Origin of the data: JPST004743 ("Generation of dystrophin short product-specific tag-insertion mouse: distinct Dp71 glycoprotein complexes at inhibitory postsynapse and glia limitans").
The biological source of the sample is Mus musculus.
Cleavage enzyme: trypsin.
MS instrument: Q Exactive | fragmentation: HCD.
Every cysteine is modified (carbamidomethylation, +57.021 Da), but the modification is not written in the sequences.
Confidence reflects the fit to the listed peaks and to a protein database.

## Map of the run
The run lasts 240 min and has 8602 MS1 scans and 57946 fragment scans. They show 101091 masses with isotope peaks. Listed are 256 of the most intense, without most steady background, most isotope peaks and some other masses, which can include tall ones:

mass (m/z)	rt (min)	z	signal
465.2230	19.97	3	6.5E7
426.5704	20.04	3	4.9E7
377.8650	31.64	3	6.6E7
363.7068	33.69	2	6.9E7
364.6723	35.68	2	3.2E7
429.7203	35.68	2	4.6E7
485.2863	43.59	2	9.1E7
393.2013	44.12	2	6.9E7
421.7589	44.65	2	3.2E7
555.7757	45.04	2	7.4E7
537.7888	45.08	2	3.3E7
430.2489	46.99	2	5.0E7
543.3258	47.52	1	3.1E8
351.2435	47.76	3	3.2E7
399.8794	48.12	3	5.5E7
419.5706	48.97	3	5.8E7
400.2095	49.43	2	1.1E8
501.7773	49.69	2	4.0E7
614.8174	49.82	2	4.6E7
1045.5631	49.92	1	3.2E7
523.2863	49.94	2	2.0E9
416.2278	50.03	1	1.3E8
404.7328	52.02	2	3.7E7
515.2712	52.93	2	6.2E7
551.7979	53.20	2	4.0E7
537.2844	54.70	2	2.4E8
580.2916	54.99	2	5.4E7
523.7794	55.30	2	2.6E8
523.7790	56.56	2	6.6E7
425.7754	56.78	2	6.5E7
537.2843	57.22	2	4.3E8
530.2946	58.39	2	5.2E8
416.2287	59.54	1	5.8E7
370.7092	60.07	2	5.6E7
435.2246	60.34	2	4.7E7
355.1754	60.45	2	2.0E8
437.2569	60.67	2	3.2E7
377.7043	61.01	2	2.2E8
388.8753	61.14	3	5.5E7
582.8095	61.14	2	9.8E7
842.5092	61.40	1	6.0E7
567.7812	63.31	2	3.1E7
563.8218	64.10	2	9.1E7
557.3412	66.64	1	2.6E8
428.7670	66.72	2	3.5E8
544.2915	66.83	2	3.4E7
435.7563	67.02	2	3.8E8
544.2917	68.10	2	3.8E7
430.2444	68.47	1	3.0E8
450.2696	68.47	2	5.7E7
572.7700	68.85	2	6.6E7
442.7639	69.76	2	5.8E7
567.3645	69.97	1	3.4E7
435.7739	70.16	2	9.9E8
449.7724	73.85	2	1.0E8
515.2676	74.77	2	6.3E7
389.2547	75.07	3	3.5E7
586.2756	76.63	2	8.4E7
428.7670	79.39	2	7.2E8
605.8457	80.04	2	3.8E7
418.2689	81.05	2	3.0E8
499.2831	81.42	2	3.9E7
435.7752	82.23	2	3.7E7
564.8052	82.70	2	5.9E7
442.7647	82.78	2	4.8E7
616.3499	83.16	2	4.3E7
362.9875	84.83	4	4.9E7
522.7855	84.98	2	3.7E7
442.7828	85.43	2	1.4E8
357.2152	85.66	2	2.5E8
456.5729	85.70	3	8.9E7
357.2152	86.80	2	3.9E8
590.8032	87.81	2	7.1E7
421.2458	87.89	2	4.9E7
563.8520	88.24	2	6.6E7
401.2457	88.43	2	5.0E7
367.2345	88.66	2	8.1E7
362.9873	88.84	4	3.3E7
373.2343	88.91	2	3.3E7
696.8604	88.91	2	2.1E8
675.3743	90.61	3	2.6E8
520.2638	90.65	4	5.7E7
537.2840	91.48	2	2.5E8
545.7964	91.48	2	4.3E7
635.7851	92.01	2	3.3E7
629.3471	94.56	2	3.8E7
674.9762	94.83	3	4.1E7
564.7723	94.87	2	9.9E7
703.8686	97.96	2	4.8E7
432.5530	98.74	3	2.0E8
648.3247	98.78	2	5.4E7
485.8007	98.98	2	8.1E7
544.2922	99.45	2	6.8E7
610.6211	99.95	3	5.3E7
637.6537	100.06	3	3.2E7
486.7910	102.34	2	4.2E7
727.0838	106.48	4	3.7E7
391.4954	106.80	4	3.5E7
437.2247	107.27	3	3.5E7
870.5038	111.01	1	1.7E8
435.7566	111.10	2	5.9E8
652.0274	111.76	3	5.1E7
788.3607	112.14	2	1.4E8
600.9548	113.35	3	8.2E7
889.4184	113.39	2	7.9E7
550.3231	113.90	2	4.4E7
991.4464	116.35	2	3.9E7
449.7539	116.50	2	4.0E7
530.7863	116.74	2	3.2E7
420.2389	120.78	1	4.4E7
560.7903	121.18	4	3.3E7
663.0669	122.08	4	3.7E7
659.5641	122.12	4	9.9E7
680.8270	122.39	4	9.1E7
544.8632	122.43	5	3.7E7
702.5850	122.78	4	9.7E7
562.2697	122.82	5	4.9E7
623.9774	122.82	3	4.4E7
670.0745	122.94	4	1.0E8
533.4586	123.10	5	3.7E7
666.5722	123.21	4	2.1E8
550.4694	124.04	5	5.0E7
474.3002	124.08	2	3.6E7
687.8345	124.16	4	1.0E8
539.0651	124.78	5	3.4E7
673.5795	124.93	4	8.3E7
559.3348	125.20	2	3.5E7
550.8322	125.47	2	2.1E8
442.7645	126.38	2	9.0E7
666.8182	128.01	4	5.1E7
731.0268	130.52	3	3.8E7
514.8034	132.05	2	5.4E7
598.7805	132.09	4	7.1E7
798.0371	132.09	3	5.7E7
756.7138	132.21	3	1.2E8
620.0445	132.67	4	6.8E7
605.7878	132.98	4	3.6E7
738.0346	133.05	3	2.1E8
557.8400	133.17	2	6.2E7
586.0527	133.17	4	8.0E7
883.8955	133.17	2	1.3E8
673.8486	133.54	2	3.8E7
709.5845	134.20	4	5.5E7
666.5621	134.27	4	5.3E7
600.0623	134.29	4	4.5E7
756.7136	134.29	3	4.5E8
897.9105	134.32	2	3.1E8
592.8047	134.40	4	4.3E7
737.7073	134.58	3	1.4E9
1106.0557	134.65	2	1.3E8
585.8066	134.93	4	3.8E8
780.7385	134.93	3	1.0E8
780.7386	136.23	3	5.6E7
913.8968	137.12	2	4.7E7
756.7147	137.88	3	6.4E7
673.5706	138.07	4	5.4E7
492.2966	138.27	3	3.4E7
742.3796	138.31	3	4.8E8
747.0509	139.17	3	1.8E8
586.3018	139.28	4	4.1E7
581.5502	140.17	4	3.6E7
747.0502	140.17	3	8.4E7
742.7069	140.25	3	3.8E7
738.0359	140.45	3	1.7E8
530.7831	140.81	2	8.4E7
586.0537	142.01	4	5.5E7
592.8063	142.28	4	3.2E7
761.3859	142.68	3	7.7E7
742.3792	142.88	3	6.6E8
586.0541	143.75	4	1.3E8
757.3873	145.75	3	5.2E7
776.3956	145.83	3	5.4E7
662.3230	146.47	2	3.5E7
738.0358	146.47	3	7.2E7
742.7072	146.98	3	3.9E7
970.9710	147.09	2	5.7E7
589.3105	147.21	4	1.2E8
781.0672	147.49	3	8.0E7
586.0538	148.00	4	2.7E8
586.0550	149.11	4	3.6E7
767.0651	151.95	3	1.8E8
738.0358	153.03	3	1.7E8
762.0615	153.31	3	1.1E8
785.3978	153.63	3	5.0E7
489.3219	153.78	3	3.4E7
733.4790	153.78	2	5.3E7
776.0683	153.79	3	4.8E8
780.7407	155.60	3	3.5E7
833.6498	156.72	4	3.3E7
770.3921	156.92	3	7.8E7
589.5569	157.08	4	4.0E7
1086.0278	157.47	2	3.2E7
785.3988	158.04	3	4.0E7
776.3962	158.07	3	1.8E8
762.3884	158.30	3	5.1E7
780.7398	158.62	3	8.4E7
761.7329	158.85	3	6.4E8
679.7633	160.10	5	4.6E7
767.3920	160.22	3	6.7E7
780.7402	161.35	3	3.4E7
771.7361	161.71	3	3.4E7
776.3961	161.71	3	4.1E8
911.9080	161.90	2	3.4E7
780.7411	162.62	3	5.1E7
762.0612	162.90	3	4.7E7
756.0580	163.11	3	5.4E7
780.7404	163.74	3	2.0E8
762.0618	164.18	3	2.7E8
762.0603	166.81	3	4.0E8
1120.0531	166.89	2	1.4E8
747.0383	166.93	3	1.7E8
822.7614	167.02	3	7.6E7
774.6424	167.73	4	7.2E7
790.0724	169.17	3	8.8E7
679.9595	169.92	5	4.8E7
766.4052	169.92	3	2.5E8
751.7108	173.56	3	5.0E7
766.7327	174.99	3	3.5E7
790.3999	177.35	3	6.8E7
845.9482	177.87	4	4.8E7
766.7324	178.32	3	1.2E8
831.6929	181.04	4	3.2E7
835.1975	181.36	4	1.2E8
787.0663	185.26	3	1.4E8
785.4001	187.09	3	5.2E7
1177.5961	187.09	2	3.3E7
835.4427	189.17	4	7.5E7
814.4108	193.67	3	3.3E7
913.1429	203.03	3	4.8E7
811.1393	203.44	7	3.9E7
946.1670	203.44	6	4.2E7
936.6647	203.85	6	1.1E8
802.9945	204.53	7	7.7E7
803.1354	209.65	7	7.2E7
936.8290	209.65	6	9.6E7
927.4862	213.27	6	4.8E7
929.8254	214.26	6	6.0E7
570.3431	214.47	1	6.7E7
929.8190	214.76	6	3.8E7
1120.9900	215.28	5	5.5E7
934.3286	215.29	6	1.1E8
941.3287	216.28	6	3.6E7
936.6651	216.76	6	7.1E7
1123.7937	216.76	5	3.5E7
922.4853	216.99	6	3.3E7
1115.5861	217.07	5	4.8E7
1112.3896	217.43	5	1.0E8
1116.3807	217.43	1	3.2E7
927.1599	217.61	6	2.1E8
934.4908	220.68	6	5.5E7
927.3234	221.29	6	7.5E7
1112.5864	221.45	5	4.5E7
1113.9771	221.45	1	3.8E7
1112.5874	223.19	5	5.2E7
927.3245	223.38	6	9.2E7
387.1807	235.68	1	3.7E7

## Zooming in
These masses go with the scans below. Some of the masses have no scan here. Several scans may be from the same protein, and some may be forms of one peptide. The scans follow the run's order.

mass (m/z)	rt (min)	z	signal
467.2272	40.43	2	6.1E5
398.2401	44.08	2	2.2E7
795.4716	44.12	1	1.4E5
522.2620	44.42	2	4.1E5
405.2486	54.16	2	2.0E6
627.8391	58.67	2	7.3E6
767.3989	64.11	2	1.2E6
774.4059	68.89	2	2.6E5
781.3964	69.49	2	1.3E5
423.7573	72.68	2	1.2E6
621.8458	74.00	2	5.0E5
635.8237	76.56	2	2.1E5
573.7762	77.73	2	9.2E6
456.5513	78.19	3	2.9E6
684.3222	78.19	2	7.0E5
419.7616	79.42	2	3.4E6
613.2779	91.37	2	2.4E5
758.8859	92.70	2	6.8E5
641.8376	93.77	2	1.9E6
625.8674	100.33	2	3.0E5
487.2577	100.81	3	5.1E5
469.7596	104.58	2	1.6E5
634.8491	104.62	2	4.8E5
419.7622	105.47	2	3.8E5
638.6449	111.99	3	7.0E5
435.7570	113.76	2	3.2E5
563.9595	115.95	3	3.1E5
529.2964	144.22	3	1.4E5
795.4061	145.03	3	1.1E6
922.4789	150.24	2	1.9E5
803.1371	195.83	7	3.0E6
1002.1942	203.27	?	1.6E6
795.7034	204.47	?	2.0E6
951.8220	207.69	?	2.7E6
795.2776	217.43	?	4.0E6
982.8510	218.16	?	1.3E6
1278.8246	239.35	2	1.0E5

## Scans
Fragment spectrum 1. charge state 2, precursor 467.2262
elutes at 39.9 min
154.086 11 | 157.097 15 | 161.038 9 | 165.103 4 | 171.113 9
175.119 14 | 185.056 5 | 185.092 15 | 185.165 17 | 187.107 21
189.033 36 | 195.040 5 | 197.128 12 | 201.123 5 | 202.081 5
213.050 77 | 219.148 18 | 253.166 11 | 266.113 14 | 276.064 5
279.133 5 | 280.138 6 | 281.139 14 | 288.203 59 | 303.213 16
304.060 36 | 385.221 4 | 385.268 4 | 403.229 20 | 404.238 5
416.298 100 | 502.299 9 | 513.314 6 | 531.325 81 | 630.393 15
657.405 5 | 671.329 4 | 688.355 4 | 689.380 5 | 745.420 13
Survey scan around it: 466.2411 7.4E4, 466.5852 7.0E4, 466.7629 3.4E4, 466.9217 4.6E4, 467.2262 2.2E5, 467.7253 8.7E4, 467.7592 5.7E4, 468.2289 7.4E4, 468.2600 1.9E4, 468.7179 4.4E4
Annotated peaks: y2 +RK = 303.21, y3 +I = 416.30, y4 +D = 531.33, y5 +V = 630.39, y6 +D = 745.42, b1 +(fo)-C = 189.03, b2 +D = 304.06, y4-H2O = 513.31, a1 = 161.04, a2 = 276.06, int. DIR = 385.22
Sequence: (fo)-CDVDIRK (90%)
Protein: Actin, cytoplasmic 2 (Actg1, P63260) (or a close relative)

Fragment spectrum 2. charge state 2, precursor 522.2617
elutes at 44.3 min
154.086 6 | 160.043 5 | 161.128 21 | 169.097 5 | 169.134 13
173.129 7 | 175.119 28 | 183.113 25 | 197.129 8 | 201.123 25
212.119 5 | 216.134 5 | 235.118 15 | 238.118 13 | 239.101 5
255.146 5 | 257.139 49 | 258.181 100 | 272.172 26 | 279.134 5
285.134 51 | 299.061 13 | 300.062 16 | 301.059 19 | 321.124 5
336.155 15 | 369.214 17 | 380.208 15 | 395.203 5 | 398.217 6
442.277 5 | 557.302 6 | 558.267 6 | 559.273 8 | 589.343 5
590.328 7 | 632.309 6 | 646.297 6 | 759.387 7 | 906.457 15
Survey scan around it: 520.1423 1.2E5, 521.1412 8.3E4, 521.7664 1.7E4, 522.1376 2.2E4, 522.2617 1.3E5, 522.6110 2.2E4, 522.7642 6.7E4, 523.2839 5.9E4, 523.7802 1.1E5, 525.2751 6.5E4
Annotated peaks: no ion series assigned
Sequence: no peptide assigned

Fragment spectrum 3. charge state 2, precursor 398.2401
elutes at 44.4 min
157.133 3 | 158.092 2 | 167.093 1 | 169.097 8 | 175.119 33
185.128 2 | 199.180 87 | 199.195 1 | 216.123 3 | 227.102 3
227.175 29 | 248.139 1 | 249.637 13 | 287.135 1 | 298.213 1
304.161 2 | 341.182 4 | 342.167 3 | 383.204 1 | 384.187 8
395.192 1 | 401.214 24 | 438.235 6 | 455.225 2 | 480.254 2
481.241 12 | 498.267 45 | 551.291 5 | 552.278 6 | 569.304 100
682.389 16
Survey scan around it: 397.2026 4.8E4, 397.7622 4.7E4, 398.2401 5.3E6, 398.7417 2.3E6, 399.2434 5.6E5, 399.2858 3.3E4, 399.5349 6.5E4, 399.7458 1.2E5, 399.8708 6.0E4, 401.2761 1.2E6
Annotated peaks: y1 +R = 175.12, y2 +E = 304.16, y3 +P = 401.21, y4 +P = 498.27, y4^2 = 249.64, y5 +A = 569.30, y6 +I = 682.39, b2 +II = 227.18, b3 +A = 298.21, y1-NH3 = 158.09, y2-NH3 = 287.14, y3-H2O = 383.20, y3-NH3 = 384.19, y4-H2O = 480.25, y4-NH3 = 481.24, y5-H2O = 551.29, y5-NH3 = 552.28, a2 = 199.18, int. IA-CO = 157.13, int. AP = 169.10, int. IA = 185.13, int. PE = 227.10, int. APPE = 395.19
Sequence: IIAPPER (99%)
Protein: Actin, cytoplasmic 2 (Actg1, P63260) (or a close relative)

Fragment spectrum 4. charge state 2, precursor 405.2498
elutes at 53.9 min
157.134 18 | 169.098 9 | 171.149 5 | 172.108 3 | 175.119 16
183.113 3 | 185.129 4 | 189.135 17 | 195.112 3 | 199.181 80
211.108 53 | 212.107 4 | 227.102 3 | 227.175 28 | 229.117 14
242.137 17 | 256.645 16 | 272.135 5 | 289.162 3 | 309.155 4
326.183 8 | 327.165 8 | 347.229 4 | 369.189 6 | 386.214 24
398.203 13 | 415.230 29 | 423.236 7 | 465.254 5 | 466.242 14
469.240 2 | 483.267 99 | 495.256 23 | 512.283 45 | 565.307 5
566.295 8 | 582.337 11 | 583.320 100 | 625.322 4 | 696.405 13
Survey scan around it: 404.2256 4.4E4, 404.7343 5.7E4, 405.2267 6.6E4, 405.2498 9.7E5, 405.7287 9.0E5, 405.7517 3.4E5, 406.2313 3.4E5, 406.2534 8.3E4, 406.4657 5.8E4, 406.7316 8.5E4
Against scan 3, this peptide measures about 14.02 Da heavier. Recurring here: that scan's b2. Shifted by that mass, divided by the ion's charge: that scan's y1 to 189.14, y3 to 415.23, y4 to 512.28, y4^2 to 256.65, y5 to 583.32.
Annotated peaks: y1 +R(me) = 189.14, y3 +PE = 415.23, y4 +P = 512.28, y4^2 = 256.65, y5 +A = 583.32, y6 +I = 696.41, b2 +II = 227.18, y1-NH3 = 172.11, y3-NH3 = 398.20, y4-NH3 = 495.26, y5-H2O = 565.31, y5-NH3 = 566.30, a2 = 199.18, int. IA-CO = 157.13, int. AP = 169.10, int. IA = 185.13, int. PP = 195.11, int. PE = 227.10
Sequence: IIAPPER(me) (65%); IIAPPE(me)R (25%)
The peaks do not settle the modification site.
Protein: Actin, cytoplasmic 2 (Actg1, P63260) (or a close relative)

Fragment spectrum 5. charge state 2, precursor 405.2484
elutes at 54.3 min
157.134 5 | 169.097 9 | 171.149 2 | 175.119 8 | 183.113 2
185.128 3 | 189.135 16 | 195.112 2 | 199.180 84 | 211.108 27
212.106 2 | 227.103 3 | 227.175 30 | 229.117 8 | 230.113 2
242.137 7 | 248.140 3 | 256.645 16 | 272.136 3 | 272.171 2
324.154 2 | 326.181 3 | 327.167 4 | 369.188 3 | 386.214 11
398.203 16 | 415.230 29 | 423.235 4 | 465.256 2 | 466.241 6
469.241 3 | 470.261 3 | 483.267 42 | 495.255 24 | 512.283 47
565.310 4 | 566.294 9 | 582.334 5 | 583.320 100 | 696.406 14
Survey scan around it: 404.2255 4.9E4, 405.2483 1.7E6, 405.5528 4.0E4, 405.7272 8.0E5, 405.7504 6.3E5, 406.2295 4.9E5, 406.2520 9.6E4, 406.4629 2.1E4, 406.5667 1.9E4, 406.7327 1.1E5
Relative to scan 3, this peptide measures about 14.02 Da heavier. Recurring here: scan 3's b2 and y1. Shifted by that mass, divided by the ion's charge: that scan's y3 to 415.23, y4 to 512.28, y4^2 to 256.65, y5 to 583.32, y6 to 696.41.
Annotated peaks: y1 +R = 175.12, y3 +PE(me) = 415.23, y4 +P = 512.28, y4^2 = 256.65, y5 +A = 583.32, y6 +I = 696.41, b2 +II = 227.18, y3-NH3 = 398.20, y4-NH3 = 495.26, y5-H2O = 565.31, y5-NH3 = 566.29, a2 = 199.18, int. IA-CO = 157.13, int. AP = 169.10, int. IA = 185.13, int. PP = 195.11
Sequence: IIAPPE(me)R (55%); IIAPPER(me) (35%)
The peaks do not settle the modification site.
Protein: Actin, cytoplasmic 2 (Actg1, P63260) (or a close relative)

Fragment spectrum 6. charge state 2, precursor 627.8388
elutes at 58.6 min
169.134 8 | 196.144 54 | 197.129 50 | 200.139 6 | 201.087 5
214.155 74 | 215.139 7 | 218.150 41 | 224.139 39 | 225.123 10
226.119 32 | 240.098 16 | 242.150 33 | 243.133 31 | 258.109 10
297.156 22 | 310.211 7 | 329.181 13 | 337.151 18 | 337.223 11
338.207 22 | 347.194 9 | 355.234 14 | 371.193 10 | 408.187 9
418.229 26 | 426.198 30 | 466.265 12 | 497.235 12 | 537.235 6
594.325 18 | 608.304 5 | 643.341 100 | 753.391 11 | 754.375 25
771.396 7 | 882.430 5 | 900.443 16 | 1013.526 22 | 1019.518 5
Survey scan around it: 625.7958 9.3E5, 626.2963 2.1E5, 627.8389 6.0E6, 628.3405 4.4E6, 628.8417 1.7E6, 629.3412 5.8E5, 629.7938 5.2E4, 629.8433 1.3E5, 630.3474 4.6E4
Annotated peaks: y2 +AK = 218.15, y3 +E = 347.19, y4 +A = 418.23, y6 +PQ = 643.34, y7 +Q = 771.40, y8 +E = 900.44, y9 +L = 1013.53, b2 +QL = 242.15, b3 +L = 355.23, y2-H2O = 200.14, y3-H2O = 329.18, y7-H2O = 753.39, y7-NH3 = 754.38, y8-H2O = 882.43, b2-H2O = 224.14, b2-NH3 = 225.12, b3-H2O = 337.22, b3-NH3 = 338.21, b4-H2O = 466.27, b5-H2O = 594.33, b9-H2O = 1019.52, a2 = 214.16, int. AE = 201.09, int. LE-CO = 215.14, int. QP = 226.12, int. EQ-H2O = 240.10, int. LE = 243.13, int. EQ = 258.11, int. PQA = 297.16, int. LEQ = 371.19, int. PQAE = 426.20, int. PQAEA = 497.24
Sequence: QLLEQPQAEAK (99%)
Protein: Dystrophin (Dmd, P11531)

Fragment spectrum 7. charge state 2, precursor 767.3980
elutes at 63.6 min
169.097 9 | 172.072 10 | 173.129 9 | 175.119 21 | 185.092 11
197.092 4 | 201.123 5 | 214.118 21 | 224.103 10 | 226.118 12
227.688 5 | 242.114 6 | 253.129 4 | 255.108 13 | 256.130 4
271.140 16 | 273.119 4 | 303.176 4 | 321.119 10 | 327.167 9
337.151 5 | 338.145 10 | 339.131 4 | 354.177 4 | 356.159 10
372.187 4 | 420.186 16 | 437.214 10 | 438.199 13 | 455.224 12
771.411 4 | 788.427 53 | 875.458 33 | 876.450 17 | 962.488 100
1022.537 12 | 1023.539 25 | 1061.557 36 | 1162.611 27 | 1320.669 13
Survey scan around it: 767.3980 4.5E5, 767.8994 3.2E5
Annotated peaks: y1 +R = 175.12, y2 +Q = 303.18, y7 = 788.43, y8 +S = 875.46, y9 +S = 962.49, y10 +V = 1061.56, y11 +T = 1162.61, y13 +GT = 1320.67, b2 +VN = 214.12, b3 +G = 271.14, b4 +T = 372.19, b2-NH3 = 197.09, b3-H2O = 253.13, b4-H2O = 354.18, b5-H2O = 455.22, int. NG = 172.07, int. TV-CO = 173.13, int. SP = 185.09, int. TV = 201.12, int. NGT-H2O = 255.11, int. NGT = 273.12
Sequence: VNGTTVSSPSTSLQR (99%)
Protein: Dystrophin (Dmd, P11531)

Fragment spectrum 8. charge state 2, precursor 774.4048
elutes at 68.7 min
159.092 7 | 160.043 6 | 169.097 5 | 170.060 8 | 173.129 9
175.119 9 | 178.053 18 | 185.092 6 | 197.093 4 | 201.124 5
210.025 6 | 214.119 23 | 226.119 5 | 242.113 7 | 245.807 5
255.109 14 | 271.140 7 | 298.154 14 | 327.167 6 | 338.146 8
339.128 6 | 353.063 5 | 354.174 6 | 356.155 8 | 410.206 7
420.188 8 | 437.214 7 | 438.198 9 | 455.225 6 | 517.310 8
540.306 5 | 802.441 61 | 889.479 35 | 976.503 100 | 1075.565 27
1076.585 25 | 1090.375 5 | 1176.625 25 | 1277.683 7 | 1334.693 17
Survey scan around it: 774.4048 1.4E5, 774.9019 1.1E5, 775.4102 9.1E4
Annotated peaks: y4 = 517.31, y7 +PST = 802.44, y8 +S = 889.48, y9 +S = 976.50, y10 +V = 1075.57, y11 +T = 1176.63, y12 +T = 1277.68, y13 +G = 1334.69, b2 +VN = 214.12, b3 +G = 271.14, b2-NH3 = 197.09, b4-H2O = 354.17, b5-H2O = 455.23, int. TV-CO = 173.13, int. SP = 185.09, int. TV = 201.12
Sequence: VNGTTVSSPSTSLQR(me) (35%)
Protein: Dystrophin (Dmd, P11531), if the peptide is right

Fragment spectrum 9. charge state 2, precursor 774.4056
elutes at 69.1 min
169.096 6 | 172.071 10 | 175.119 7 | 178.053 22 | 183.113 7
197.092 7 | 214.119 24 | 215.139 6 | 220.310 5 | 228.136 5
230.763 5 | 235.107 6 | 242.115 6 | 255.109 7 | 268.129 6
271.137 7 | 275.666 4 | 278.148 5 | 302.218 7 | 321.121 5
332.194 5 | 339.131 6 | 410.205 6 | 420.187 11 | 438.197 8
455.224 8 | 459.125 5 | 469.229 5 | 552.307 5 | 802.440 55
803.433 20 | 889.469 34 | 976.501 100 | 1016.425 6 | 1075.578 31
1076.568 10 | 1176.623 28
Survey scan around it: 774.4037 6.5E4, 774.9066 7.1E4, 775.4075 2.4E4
Annotated peaks: y7 = 802.44, y8 +S = 889.47, y9 +S = 976.50, y10 +V = 1075.58, y11 +T = 1176.62, b2 +VN = 214.12, b3 +G = 271.14, b2-NH3 = 197.09, b5-H2O = 455.22, int. NG = 172.07
Sequence: VNGTTVSSPSTSLQR(me) (30%)
Protein: Dystrophin (Dmd, P11531), if the peptide is right

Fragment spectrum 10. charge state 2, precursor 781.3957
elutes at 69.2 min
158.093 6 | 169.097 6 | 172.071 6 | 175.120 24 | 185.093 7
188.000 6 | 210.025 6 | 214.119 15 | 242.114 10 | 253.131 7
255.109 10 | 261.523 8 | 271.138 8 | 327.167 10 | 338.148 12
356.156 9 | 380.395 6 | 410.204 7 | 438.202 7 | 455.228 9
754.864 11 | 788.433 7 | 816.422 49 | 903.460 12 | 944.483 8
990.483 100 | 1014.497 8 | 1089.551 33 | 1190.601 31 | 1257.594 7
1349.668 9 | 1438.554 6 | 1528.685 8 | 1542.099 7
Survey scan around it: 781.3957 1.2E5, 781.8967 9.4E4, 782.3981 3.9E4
Annotated peaks: y1 +R = 175.12, y7 = 816.42, y8 +S = 903.46, y9 +S = 990.48, y10 +V = 1089.55, y11 +T = 1190.60, b2 +VN = 214.12, b3 +G = 271.14, y1-NH3 = 158.09, b3-H2O = 253.13, b5-H2O = 455.23, int. NG = 172.07, int. SP = 185.09
Sequence: VNGTTVSSPSTS(fo)LQR (35%); VNGTTVSSPS(fo)TSLQR (35%); VNGTTVSSPST(fo)SLQR (10%)
The peaks do not settle the modification site.
Protein: Dystrophin (Dmd, P11531)

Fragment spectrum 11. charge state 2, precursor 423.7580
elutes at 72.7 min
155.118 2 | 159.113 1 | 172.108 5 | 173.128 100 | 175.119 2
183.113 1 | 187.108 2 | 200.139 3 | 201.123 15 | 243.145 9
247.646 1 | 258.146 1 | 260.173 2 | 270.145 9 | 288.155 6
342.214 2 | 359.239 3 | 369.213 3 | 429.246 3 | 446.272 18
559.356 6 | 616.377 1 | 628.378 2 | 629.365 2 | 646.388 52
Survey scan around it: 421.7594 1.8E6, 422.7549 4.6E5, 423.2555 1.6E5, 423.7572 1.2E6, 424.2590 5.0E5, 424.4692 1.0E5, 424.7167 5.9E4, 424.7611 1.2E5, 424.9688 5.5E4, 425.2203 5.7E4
Annotated peaks: y1 +R = 175.12, y3 +LA = 359.24, y4 +S = 446.27, y5 +L = 559.36, y6 +S = 646.39, b2 +SL = 201.12, b3 +S = 288.16, y3-NH3 = 342.21, y4-NH3 = 429.25, y6-H2O = 628.38, y6-NH3 = 629.37, b2-H2O = 183.11, b3-H2O = 270.15, a2 = 173.13
Sequence: SLSLSLAR (85%)

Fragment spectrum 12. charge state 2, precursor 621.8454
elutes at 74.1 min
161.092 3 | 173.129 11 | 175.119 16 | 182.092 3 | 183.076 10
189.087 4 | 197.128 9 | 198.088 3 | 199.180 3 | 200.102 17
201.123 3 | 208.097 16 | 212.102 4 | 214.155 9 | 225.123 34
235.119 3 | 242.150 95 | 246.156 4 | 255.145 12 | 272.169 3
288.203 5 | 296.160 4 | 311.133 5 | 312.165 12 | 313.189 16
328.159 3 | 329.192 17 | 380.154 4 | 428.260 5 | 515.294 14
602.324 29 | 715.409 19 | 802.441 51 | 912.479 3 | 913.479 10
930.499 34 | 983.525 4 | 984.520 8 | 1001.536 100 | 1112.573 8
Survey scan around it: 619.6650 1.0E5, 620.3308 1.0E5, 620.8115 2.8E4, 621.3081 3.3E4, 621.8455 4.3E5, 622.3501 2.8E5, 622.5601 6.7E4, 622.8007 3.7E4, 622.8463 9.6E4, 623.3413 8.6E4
Annotated peaks: y1 +R = 175.12, y2 +P = 272.17, y3 +G = 329.19, y4 +V = 428.26, y5 +S = 515.29, y6 +S = 602.32, y7 +L = 715.41, y8 +S = 802.44, y9 +Q = 930.50, y10 +A = 1001.54, b2 +LQ = 242.15, b3 +A = 313.19, y2-NH3 = 255.15, y3-NH3 = 312.17, y9-NH3 = 913.48, y10-H2O = 983.53, y11-NH3 = 1112.57, b2-NH3 = 225.12, b3-NH3 = 296.16, a2 = 214.16, int. SL-CO = 173.13, int. QA = 200.10, int. SL = 201.12, int. QAQ = 328.16
Sequence: LQAQSLSSVGPR (99%)
Protein: U4/U6.U5 tri-snRNP-associated protein 1 (Sart1, Q9Z315)

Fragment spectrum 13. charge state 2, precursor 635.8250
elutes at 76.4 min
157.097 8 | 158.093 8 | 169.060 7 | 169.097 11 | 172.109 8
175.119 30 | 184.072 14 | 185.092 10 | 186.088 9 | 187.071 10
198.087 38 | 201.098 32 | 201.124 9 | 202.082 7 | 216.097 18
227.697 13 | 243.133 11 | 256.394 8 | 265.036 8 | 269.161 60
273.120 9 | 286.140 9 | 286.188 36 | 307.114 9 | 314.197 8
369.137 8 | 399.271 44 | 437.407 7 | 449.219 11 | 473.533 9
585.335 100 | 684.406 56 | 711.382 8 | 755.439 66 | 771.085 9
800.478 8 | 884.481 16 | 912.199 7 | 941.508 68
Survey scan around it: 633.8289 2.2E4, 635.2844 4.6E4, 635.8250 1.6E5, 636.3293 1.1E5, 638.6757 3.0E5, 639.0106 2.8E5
Annotated peaks: y2 +PR(me) = 286.19, y3 +L = 399.27, y5 +GE = 585.34, y6 +V = 684.41, y7 +A = 755.44, y8 +E = 884.48, y9 +G = 941.51, b3 +GGS = 202.08, y1-NH3 = 172.11, y2-NH3 = 269.16, b3-H2O = 184.07, int. VG = 157.10, int. QG-CO = 158.09, int. GE-H2O = 169.06, int. QG = 186.09, int. GE = 187.07, int. SQ-H2O = 198.09, int. SQ = 216.10, int. EL = 243.13, int. GSQ = 273.12, int. VGE = 286.14
Sequence: GGSQGEAVGELPR(me) (60%)
Protein: 2',3'-cyclic-nucleotide 3'-phosphodiesterase (Cnp, P16330), if the peptide is right

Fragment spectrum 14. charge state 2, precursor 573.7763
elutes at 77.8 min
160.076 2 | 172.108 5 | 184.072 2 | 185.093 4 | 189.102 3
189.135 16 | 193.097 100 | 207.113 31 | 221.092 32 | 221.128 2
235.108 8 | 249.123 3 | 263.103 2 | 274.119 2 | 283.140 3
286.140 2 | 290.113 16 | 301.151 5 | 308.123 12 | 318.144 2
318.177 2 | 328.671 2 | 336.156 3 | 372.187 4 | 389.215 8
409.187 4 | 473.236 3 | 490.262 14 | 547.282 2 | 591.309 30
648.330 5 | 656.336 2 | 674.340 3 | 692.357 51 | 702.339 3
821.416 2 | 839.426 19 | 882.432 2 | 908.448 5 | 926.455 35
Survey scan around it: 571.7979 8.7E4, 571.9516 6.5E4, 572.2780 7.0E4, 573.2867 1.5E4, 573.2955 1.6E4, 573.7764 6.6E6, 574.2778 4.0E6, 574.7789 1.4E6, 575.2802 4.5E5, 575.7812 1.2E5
Annotated peaks: y1 +R(me) = 189.14, y2 +E = 318.18, y3 +A = 389.22, y4 +T = 490.26, y5 +T = 591.31, y6 +T = 692.36, y7 +F = 839.43, y8 +S = 926.46, b2 +GY = 221.09, b3 +S = 308.12, y1-NH3 = 172.11, y2-NH3 = 301.15, y3-NH3 = 372.19, y4-NH3 = 473.24, y6-H2O = 674.34, y7-H2O = 821.42, y8-H2O = 908.45, b3-H2O = 290.11, a2 = 193.10, int. SF-CO = 207.11, int. FT-CO = 221.13, int. SF = 235.11, int. FT = 249.12, int. SFT-H2O = 318.14, int. SFT = 336.16
Sequence: GYSFTTTAER(me) (80%); GYSFTTTAE(me)R (5%)
The peaks do not settle the modification site.
Protein: Actin, cytoplasmic 2 (Actg1, P63260) (or a close relative)

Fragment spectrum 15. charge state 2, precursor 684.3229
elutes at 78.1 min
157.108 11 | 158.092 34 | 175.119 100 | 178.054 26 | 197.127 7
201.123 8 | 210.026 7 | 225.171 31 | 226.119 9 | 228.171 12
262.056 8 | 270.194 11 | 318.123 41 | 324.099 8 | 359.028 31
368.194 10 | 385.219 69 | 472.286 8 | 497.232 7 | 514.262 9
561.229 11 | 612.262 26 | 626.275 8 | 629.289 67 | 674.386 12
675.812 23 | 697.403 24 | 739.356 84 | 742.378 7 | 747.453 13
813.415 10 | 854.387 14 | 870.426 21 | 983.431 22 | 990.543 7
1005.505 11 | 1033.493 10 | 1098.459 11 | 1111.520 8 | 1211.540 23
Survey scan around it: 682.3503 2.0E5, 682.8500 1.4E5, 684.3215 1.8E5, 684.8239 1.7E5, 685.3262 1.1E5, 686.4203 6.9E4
Annotated peaks: y1 +R = 175.12, y5 = 626.28, y6 +L = 739.36, y7 +D = 854.39, y8 +E = 983.43, y9 +D = 1098.46, y10 +L = 1211.54, b2 +RL = 270.19, b3 +D = 385.22, b4 +E = 514.26, b5 +D = 629.29, b6 +L = 742.38, b7 +A = 813.42, b8 +G = 870.43, b9 +Y = 1033.49, y1-H2O = 157.11, y1-NH3 = 158.09, y2-NH3 = 318.12, b3-NH3 = 368.19, b4-NH3 = 497.23, b5-NH3 = 612.26, a9 = 1005.51, prec-NH3^2 = 675.81
Sequence: RLDEDLAGYCR (99%)
Protein: 2',3'-cyclic-nucleotide 3'-phosphodiesterase (Cnp, P16330)

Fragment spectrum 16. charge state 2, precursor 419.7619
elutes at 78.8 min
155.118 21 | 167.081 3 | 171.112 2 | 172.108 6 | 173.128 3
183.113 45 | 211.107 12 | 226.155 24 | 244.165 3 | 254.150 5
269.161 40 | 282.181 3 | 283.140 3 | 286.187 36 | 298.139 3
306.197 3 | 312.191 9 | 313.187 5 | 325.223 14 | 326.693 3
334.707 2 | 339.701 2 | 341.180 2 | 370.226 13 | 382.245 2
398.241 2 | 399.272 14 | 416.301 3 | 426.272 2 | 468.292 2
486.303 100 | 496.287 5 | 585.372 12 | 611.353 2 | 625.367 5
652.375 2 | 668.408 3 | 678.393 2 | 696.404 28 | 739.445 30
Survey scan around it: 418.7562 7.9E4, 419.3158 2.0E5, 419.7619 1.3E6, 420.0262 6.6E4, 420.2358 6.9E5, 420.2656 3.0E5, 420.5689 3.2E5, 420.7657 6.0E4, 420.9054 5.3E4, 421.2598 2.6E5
Annotated peaks: no ion series assigned
Sequence: unassigned

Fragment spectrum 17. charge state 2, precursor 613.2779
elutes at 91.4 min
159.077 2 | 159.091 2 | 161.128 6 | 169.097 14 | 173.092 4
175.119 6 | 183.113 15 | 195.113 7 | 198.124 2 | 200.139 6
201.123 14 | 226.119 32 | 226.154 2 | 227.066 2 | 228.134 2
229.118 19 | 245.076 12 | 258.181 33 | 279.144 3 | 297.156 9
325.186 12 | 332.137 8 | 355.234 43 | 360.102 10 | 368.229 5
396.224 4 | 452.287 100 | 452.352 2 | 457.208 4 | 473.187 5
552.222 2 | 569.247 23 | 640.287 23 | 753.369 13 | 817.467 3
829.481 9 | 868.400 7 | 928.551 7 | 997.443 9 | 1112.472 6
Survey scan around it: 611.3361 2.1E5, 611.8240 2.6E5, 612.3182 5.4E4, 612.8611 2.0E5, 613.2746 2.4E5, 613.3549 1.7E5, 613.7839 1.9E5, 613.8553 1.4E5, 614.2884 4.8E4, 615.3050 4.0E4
Annotated peaks: y4 = 569.25, y5 +A = 640.29, y6 +L = 753.37, y7 +D = 868.40, y8 +E = 997.44, y9 +D = 1112.47, b2 +LD = 229.12, b4 +ED = 473.19, y2-NH3 = 332.14, y4-NH3 = 552.22, a2 = 201.12, int. DED = 360.10
Sequence: LDEDLAGYCR(me) (75%)
Protein: 2',3'-cyclic-nucleotide 3'-phosphodiesterase (Cnp, P16330), if the peptide is right

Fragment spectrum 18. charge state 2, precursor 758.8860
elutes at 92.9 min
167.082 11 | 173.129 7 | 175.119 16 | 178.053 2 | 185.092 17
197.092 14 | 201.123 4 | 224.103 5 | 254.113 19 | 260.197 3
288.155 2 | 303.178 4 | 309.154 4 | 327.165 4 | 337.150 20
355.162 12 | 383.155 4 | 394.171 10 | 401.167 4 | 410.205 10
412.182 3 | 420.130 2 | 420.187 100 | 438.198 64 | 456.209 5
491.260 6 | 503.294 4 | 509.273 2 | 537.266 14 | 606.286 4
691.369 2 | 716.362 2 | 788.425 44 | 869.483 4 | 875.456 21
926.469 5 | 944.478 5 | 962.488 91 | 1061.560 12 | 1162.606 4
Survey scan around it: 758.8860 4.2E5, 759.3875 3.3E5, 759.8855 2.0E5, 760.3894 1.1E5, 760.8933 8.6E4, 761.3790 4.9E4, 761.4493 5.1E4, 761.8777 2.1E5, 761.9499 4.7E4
Compared with scan 7, the neutral mass is about 17.02 Da lighter. Recurring here: scan 7's y1, y2, y7, y8, y9, y10 and y11. Moved by the same mass: scan 7's b2 to 197.09, b3 to 254.11, b4 to 355.16.
Annotated peaks: y1 +R = 175.12, y2 +Q = 303.18, y4 +SL = 503.29, y6 +ST = 691.37, y7 +P = 788.43, y8 +S = 875.46, y9 +S = 962.49, y10 +V = 1061.56, y11 +T = 1162.61, b2 +VN(-nh3) = 197.09, b3 +G = 254.11, b4 +T = 355.16, b5 +T = 456.21, y9-H2O = 944.48, b4-H2O = 337.15, b5-H2O = 438.20, b6-H2O = 537.27, a4 = 327.17, int. SP-H2O = 167.08, int. TV-CO = 173.13, int. SP = 185.09, int. TV = 201.12, int. TVS = 288.16
Sequence: VN(-nh3)GTTVSSPSTSLQR (75%)
Protein: Dystrophin (Dmd, P11531), if the peptide is right

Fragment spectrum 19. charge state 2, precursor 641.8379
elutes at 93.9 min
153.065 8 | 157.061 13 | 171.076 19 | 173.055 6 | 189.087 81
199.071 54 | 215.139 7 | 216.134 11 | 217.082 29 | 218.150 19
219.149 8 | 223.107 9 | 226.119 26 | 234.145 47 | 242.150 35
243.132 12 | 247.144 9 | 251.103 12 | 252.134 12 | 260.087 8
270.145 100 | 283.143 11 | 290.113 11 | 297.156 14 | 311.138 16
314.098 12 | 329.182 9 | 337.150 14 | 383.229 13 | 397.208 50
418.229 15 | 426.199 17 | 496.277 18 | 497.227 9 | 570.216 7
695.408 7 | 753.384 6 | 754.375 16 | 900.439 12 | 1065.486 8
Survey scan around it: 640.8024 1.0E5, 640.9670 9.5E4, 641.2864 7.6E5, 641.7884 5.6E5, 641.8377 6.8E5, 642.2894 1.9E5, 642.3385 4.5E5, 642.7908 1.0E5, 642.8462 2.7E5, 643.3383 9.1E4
Against scan 6, the neutral mass is about 28.00 Da heavier. Recurring here: that scan's y2, y4 and y8. Moved by the same mass: scan 6's b2 to 270.15, b3 to 383.23.
Annotated peaks: y2 +AK = 218.15, y4 +AE = 418.23, y8 = 900.44, b1 +(fo)-Q = 157.06, b2 +L = 270.15, b3 +L = 383.23, y3-H2O = 329.18, y7-H2O = 753.38, y7-NH3 = 754.38, b2-H2O = 252.13, a2 = 242.15, int. PQA = 297.16, int. PQAE = 426.20
Sequence: (fo)-QLLEQPQAEAK (90%)
Protein: Dystrophin (Dmd, P11531)

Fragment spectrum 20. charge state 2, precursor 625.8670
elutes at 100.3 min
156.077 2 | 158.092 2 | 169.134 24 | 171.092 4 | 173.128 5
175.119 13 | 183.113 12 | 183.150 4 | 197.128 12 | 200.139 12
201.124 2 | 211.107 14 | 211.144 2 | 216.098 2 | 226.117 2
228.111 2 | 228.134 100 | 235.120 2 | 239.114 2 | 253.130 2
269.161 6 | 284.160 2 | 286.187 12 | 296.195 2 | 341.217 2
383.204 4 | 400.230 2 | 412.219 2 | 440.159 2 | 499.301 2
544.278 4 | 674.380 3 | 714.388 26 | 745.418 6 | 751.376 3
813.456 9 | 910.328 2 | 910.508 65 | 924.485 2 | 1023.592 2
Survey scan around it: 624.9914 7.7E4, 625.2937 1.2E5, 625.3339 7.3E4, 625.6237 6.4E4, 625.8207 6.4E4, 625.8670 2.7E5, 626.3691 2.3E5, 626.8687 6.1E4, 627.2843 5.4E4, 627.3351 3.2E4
Annotated peaks: y2 +PR(me) = 286.19, y3 +N = 400.23, y4 +V = 499.30, y6 +SQ = 714.39, y7 +V = 813.46, y8 +P = 910.51, y9 +I = 1023.59, b2 +LN = 228.13, b3 +I = 341.22, y2-NH3 = 269.16, y3-NH3 = 383.20, b2-NH3 = 211.11, a2 = 200.14, int. PV-CO = 169.13, int. IP-CO = 183.15, int. PV = 197.13, int. IP = 211.14, int. SQ = 216.10, int. PVS = 284.16, int. PVSQ = 412.22
Sequence: LNIPVSQVNPR(me) (60%)
Protein: Sodium/potassium-transporting ATPase subunit alpha-3 (Atp1a3, Q6PIC6) (or a close relative), if the peptide is right

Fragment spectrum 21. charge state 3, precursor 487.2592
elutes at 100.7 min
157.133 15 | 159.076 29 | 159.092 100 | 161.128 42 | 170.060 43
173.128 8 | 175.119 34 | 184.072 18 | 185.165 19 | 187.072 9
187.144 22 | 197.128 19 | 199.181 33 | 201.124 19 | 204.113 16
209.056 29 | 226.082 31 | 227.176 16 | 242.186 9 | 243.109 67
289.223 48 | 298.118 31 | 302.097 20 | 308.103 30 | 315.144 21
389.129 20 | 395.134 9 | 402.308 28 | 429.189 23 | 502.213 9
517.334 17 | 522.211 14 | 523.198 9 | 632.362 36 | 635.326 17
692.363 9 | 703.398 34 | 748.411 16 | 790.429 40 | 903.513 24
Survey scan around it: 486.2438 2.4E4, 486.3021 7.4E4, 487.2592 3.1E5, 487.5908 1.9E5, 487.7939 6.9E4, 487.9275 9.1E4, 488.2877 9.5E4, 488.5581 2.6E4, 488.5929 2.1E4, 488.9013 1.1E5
Annotated peaks: y2 +K(me)K = 289.22, y3 +L = 402.31, y4 +D = 517.33, y5 +D = 632.36, y6 +A = 703.40, y7 +S = 790.43, y8 +L = 903.51, b2 +NQ = 243.11, b3 +W = 429.19, b2-NH3 = 226.08, int. SA = 159.08, int. LS-CO = 173.13, int. AD = 187.07, int. LS = 201.12, int. ADD = 302.10, int. QW = 315.14, int. SADD = 389.13, imm. W = 159.09
Sequence: NQWQLSADDLK(me)K (60%); NQWQLSADDLKK(me) (25%)
The peaks do not settle the modification site.
Protein: 2',3'-cyclic-nucleotide 3'-phosphodiesterase (Cnp, P16330)

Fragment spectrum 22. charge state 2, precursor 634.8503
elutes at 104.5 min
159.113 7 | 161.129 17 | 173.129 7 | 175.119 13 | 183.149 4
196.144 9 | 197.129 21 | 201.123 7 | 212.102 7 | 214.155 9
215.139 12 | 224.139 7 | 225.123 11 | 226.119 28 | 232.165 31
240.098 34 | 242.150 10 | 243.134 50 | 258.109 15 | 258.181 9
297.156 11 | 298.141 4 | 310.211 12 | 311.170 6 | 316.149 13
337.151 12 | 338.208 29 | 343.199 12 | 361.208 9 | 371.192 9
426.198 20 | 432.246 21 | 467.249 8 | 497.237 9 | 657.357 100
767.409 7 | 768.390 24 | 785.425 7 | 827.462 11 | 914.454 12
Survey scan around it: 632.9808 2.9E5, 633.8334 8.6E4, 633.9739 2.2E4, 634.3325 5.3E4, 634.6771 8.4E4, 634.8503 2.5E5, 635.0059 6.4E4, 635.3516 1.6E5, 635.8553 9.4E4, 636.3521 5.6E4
Annotated peaks: no ion series assigned
Sequence: no reliable match

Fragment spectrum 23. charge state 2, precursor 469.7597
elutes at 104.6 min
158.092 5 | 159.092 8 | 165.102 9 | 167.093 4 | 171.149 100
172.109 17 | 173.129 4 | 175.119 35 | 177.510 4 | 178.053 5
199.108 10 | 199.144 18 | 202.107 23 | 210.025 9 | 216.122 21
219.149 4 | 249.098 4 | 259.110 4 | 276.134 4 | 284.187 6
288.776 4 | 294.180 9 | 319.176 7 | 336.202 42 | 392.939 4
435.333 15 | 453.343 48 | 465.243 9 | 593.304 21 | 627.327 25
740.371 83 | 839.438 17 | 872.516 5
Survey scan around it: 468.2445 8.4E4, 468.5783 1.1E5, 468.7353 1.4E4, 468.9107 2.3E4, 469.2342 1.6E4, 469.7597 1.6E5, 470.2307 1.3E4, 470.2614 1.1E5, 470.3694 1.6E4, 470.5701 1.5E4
Annotated peaks: y2 +FR(me) = 336.20, y3 +E = 465.24, y4 +Q = 593.30, y5 +F = 740.37, y6 +V = 839.44, b2 +VV = 199.14, y1-NH3 = 172.11, y2-NH3 = 319.18, a2 = 171.15, int. FQ = 276.13
Sequence: VVFQEFR(me) (45%); VVFQE(me)FR (15%)
The peaks do not settle the modification site.
Protein: Myosin-9 (Myh9, Q8VDD5), if the peptide is right

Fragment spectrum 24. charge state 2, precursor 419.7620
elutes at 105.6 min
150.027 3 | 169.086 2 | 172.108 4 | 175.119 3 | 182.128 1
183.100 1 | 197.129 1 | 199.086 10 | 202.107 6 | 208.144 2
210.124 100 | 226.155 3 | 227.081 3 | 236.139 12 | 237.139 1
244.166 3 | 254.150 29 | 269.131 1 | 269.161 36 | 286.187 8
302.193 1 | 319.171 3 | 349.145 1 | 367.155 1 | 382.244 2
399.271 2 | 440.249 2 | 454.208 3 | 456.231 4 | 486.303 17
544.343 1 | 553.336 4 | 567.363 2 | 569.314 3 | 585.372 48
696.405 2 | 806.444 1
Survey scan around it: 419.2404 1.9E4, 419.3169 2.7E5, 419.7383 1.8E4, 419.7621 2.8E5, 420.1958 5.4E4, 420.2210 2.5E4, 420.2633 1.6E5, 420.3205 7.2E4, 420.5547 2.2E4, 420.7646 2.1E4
Annotated peaks: y2 +PR(me) = 286.19, y3 +L = 399.27, y5 +PA = 567.36, b5 = 440.25, b6 +L = 553.34, y1-NH3 = 172.11, y2-NH3 = 269.16, y3-NH3 = 382.24, b3-H2O = 254.15, a3 = 244.17
Sequence: TVAPALPR(me) (30%)
Protein: Endoplasmic reticulum junction formation protein lunapark (Lnpk, Q7TQ95), if the peptide is right

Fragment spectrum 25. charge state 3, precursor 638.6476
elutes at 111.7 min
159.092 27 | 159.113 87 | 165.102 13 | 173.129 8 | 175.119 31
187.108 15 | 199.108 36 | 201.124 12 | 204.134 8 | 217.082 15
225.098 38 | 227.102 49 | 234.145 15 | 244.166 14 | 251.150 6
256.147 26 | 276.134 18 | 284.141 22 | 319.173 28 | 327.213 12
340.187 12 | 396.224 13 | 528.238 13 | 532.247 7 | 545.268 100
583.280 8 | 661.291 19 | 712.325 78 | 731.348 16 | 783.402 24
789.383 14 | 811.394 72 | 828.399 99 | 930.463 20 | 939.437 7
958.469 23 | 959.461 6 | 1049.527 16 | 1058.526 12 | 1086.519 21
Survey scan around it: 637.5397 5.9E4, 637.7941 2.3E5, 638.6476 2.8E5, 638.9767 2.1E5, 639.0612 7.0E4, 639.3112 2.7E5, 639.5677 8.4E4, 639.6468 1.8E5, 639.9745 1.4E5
Annotated peaks: y1 +R = 175.12, y3 +GS = 319.17, y5 +PE = 545.27, y6 +W = 731.35, y7 +P = 828.40, b5 = 583.28, b6 +E = 712.33, b7 +V = 811.39, b8 +F = 958.47, b9 +Q = 1086.52, y5-NH3 = 528.24, y8-NH3 = 939.44, a7 = 783.40, a8 = 930.46, a9 = 1058.53, int. PE-CO = 199.11, int. PE = 227.10, int. PW-CO = 256.15, int. FQ = 276.13, int. PW = 284.14, imm. W = 159.09
Sequence: RPEEAEVFQPWPEGSR (99%)
Protein: Diacylglycerol kinase (Dgkz, A2AHJ7)

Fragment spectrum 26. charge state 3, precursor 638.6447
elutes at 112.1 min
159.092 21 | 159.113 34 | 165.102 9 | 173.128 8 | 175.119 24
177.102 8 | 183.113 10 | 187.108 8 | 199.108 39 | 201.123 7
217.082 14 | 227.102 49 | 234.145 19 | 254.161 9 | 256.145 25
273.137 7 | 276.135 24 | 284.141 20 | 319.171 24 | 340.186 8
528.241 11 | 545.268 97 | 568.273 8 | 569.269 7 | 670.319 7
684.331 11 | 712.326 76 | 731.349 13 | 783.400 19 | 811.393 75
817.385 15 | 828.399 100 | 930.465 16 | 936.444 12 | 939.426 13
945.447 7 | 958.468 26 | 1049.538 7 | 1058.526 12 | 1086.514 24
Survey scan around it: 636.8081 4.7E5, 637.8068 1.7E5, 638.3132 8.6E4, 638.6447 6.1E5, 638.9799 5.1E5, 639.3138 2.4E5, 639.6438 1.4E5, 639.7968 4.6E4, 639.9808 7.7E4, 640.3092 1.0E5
The same precursor as scan 25 and at about the same time. Recurring here: that scan's b7, b8, b9, y1, y3, y5, y6 and y7.
Annotated peaks: y1 +R = 175.12, y3 +GS = 319.17, y5 +PE = 545.27, y5^2 = 273.14, y6 +W = 731.35, y7 +P = 828.40, b2 +RP = 254.16, b6 = 712.33, b7 +V = 811.39, b8 +F = 958.47, b9 +Q = 1086.51, y5-NH3 = 528.24, y8-NH3 = 939.43, a6 = 684.33, a7 = 783.40, a8 = 930.47, a9 = 1058.53, int. PE-CO = 199.11, int. PE = 227.10, int. PW-CO = 256.15, int. FQ = 276.14, int. PW = 284.14, imm. W = 159.09
Sequence: RPEEAEVFQPWPEGSR (99%)
Protein: Diacylglycerol kinase (Dgkz, A2AHJ7)

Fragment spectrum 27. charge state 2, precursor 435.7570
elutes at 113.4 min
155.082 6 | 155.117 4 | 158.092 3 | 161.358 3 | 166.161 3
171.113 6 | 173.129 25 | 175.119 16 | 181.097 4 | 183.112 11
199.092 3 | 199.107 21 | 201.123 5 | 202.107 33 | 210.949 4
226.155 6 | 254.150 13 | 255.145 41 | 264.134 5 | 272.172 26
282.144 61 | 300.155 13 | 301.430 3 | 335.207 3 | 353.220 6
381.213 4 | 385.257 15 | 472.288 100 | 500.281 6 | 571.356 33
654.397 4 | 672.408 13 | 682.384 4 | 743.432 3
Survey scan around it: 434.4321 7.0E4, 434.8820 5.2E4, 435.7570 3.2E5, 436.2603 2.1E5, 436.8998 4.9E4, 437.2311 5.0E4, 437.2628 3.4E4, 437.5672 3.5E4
Annotated peaks: y3 +PVR(me) = 385.26, y4 +S = 472.29, y6 +SI = 672.41, b2 +TP = 199.11, b7 = 682.38, y6-H2O = 654.40, b2-H2O = 181.10, b4-H2O = 381.21, a2 = 171.11
Sequence: TPSISPVR(me) (40%); AVVESLPR (40%)
More than one peptide fits the precursor and some of the fragments.
Protein: Catenin delta-2 (Ctnnd2, O35927), if the peptide is right

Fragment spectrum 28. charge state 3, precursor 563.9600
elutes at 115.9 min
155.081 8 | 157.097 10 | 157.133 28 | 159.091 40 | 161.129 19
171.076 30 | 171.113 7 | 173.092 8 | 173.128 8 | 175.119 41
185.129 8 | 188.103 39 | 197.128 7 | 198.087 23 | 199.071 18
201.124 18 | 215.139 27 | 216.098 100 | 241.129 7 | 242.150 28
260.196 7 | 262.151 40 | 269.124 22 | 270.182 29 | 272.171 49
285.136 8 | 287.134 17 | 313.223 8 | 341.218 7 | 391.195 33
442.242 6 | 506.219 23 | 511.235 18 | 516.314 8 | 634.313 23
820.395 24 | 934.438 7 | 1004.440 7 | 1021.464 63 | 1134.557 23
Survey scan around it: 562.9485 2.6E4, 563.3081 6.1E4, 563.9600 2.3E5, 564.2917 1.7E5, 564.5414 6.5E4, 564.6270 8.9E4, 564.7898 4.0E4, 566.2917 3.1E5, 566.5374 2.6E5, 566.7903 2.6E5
Annotated peaks: y1 +R = 175.12, y2 +S = 262.15, y3 +E = 391.20, y4 +D = 506.22, y5 +K = 634.31, y6 +W = 820.40, y7 +N = 934.44, y8 +S = 1021.46, y8^2 = 511.24, y9 +I = 1134.56, b2 +NT = 216.10, b3 +A = 287.13, y8-NH3 = 1004.44, b2-H2O = 198.09, b2-NH3 = 199.07, b3-H2O = 269.12, a2 = 188.10, int. TA-H2O = 155.08, int. GV = 157.10, int. AL-CO = 157.13, int. LG = 171.11, int. TA = 173.09, int. IS-CO = 173.13, int. AL = 185.13, int. IS = 201.12, int. ALG = 242.15, int. LGV = 270.18, int. ALGV = 341.22, imm. W = 159.09
Sequence: NTALGVISNWKDESR (99%)
Protein: Nitric oxide synthase 1 (Nos1, Q9Z0J4)

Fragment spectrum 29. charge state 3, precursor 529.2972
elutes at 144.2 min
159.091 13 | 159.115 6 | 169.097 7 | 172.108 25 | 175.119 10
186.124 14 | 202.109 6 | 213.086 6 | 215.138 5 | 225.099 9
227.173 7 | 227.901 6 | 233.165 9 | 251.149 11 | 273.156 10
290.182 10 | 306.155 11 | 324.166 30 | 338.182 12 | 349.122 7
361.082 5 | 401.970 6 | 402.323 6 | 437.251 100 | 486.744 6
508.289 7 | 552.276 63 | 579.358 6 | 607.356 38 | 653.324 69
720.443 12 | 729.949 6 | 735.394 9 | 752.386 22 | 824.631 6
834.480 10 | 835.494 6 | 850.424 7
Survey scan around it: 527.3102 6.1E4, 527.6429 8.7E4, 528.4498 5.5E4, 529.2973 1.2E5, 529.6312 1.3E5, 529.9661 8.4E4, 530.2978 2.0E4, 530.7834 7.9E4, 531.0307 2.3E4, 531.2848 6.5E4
Annotated peaks: y2 +TR(me) = 290.18, y4 +DF = 552.28, y5 +T = 653.32, y6 +V = 752.39, b3 +VSH = 324.17, b4 +L = 437.25, b6 +LG = 607.36, b7 +I = 720.44, b8 +N = 834.48, y1-NH3 = 172.11, y2-NH3 = 273.16, y13-NH3^2 = 735.39, b2-H2O = 169.10, b3-H2O = 306.16, a2 = 159.12, a6 = 579.36, int. SH = 225.10, int. LL = 227.17, int. HL = 251.15, int. SHL = 338.18
Sequence: VSHLLGINVTDFTR(me) (75%); VSHLLGINVTD(me)FTR (10%)
The peaks do not settle the modification site.
Protein: Myosin-9 (Myh9, Q8VDD5)

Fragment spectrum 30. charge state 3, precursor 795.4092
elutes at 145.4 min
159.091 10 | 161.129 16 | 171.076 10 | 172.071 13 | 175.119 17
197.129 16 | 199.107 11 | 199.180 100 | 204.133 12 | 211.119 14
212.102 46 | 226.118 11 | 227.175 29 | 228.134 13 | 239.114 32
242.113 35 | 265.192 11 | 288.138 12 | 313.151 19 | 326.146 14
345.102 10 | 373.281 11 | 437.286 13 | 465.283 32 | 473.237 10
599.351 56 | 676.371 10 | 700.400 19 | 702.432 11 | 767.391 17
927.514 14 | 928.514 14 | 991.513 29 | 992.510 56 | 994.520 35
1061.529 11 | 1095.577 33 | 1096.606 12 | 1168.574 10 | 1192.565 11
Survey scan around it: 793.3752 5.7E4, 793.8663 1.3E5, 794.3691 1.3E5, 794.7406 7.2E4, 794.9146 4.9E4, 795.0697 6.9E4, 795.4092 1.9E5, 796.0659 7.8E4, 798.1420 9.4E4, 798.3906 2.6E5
Annotated peaks: no ion series assigned
Sequence: no confident match

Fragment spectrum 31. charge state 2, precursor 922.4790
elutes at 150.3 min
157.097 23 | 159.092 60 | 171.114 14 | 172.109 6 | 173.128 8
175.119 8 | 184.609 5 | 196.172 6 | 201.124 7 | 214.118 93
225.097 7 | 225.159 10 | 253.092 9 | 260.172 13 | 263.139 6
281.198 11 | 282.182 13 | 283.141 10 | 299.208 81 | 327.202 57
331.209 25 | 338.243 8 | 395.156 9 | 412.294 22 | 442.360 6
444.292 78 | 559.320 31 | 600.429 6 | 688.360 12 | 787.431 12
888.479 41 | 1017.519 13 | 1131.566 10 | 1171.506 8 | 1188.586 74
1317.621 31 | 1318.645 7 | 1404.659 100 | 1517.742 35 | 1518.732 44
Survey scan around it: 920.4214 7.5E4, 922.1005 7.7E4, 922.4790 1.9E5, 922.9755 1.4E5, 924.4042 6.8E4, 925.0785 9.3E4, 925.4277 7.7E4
Annotated peaks: y2 +AR(me) = 260.17, y3 +A = 331.21, y4 +I = 444.29, y5 +D = 559.32, y6 +E = 688.36, y7 +V = 787.43, y8 +T = 888.48, y9 +E = 1017.52, y10 +N = 1131.57, y11 +G = 1188.59, y12 +E = 1317.62, y13 +S = 1404.66, y14 +I = 1517.74, b2 +GV = 157.10, b3 +G = 214.12, b4 +I = 327.20, y1-NH3 = 172.11, a4 = 299.21, int. GI = 171.11, int. IS-CO = 173.13, int. IS = 201.12
Sequence: GVGIISEGNETVEDIAAR(me) (75%)
Protein: Sodium/potassium-transporting ATPase subunit alpha-3 (Atp1a3, Q6PIC6) (or a close relative), if the peptide is right

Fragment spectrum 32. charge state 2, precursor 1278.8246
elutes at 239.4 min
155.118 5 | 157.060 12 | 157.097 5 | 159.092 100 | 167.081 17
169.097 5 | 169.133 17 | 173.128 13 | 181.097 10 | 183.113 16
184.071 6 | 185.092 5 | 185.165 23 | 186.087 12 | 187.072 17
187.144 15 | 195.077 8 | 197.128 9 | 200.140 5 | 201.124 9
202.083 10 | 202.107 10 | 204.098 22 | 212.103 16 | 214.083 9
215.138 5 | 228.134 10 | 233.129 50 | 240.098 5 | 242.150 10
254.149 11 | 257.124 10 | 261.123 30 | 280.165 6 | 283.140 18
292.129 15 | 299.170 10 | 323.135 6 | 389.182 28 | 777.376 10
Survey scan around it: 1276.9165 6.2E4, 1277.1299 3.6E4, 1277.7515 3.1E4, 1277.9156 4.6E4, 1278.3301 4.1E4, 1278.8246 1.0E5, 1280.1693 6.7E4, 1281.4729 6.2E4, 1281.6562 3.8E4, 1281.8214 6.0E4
Annotated peaks: no ion series assigned
Sequence: unidentified

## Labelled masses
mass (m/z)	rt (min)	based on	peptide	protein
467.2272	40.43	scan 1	(fo)-CDVDIRK	Actg1 (or a close relative)
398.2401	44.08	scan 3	IIAPPER	Actg1 (or a close relative)
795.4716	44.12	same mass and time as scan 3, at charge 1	IIAPPER	Actg1 (or a close relative)
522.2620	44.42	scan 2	unknown	-
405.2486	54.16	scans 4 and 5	IIAPPER(me) (site uncertain)	Actg1 (or a close relative)
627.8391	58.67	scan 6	QLLEQPQAEAK	Dmd
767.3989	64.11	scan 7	VNGTTVSSPSTSLQR	Dmd
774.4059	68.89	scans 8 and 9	VNGTTVSSPSTSLQR(me) (only a guess)	Dmd, if the peptide is right
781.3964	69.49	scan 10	VNGTTVSSPSTS(fo)LQR (site uncertain)	Dmd
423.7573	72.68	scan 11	SLSLSLAR	-
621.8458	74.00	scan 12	LQAQSLSSVGPR	Sart1
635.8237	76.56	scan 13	GGSQGEAVGELPR(me) (uncertain)	Cnp, if the peptide is right
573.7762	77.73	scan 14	GYSFTTTAER(me) (site uncertain)	Actg1 (or a close relative)
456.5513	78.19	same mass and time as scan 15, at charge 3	RLDEDLAGYCR	Cnp
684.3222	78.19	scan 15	RLDEDLAGYCR	Cnp
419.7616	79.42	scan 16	unknown	-
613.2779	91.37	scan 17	LDEDLAGYCR(me) (uncertain)	Cnp, if the peptide is right
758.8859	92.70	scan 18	VN(-nh3)GTTVSSPSTSLQR (uncertain)	Dmd, if the peptide is right
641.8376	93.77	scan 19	(fo)-QLLEQPQAEAK	Dmd
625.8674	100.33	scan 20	LNIPVSQVNPR(me) (uncertain)	Atp1a3 (or a close relative), if the peptide is right
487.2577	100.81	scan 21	NQWQLSADDLK(me)K (site uncertain)	Cnp
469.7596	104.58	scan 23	VVFQEFR(me) (only a guess)	Myh9, if the peptide is right
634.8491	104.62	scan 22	unknown	-
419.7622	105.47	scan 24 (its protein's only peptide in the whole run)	TVAPALPR(me) (only a guess)	Lnpk, if the peptide is right (rests on one peptide)
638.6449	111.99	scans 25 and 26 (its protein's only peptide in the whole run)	RPEEAEVFQPWPEGSR	Dgkz (rests on one peptide)
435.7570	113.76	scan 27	TPSISPVR(me) (only a guess)	Ctnnd2, if the peptide is right
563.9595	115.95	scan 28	NTALGVISNWKDESR	Nos1
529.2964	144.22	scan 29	VSHLLGINVTDFTR(me) (site uncertain)	Myh9
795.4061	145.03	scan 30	unknown	-
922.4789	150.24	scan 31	GVGIISEGNETVEDIAAR(me) (uncertain)	Atp1a3 (or a close relative), if the peptide is right
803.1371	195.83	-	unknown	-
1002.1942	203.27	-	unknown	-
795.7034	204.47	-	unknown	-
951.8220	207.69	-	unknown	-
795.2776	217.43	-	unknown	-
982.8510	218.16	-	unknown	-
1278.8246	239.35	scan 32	unknown	-

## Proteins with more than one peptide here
- Scans 1, 3, 4, 5 and 14: 3 peptides of Actin, cytoplasmic 2 (Actg1, P63260). These scans cover residues 197-206, 285-291 and 329-335 of its 375 residues. Each could also come from a close relative.
- Scans 6, 7, 10 and 19: 2 peptides of Dystrophin (Dmd, P11531). These scans cover residues 3588-3613 of its 3678 residues. Scans 8, 9 and 18 may belong here too.
- Scans 15 and 21: 2 peptides of 2',3'-cyclic-nucleotide 3'-phosphodiesterase (Cnp, P16330). These scans cover residues 102-112 and 164-175 of its 420 residues. Scans 13 and 17 may belong here too.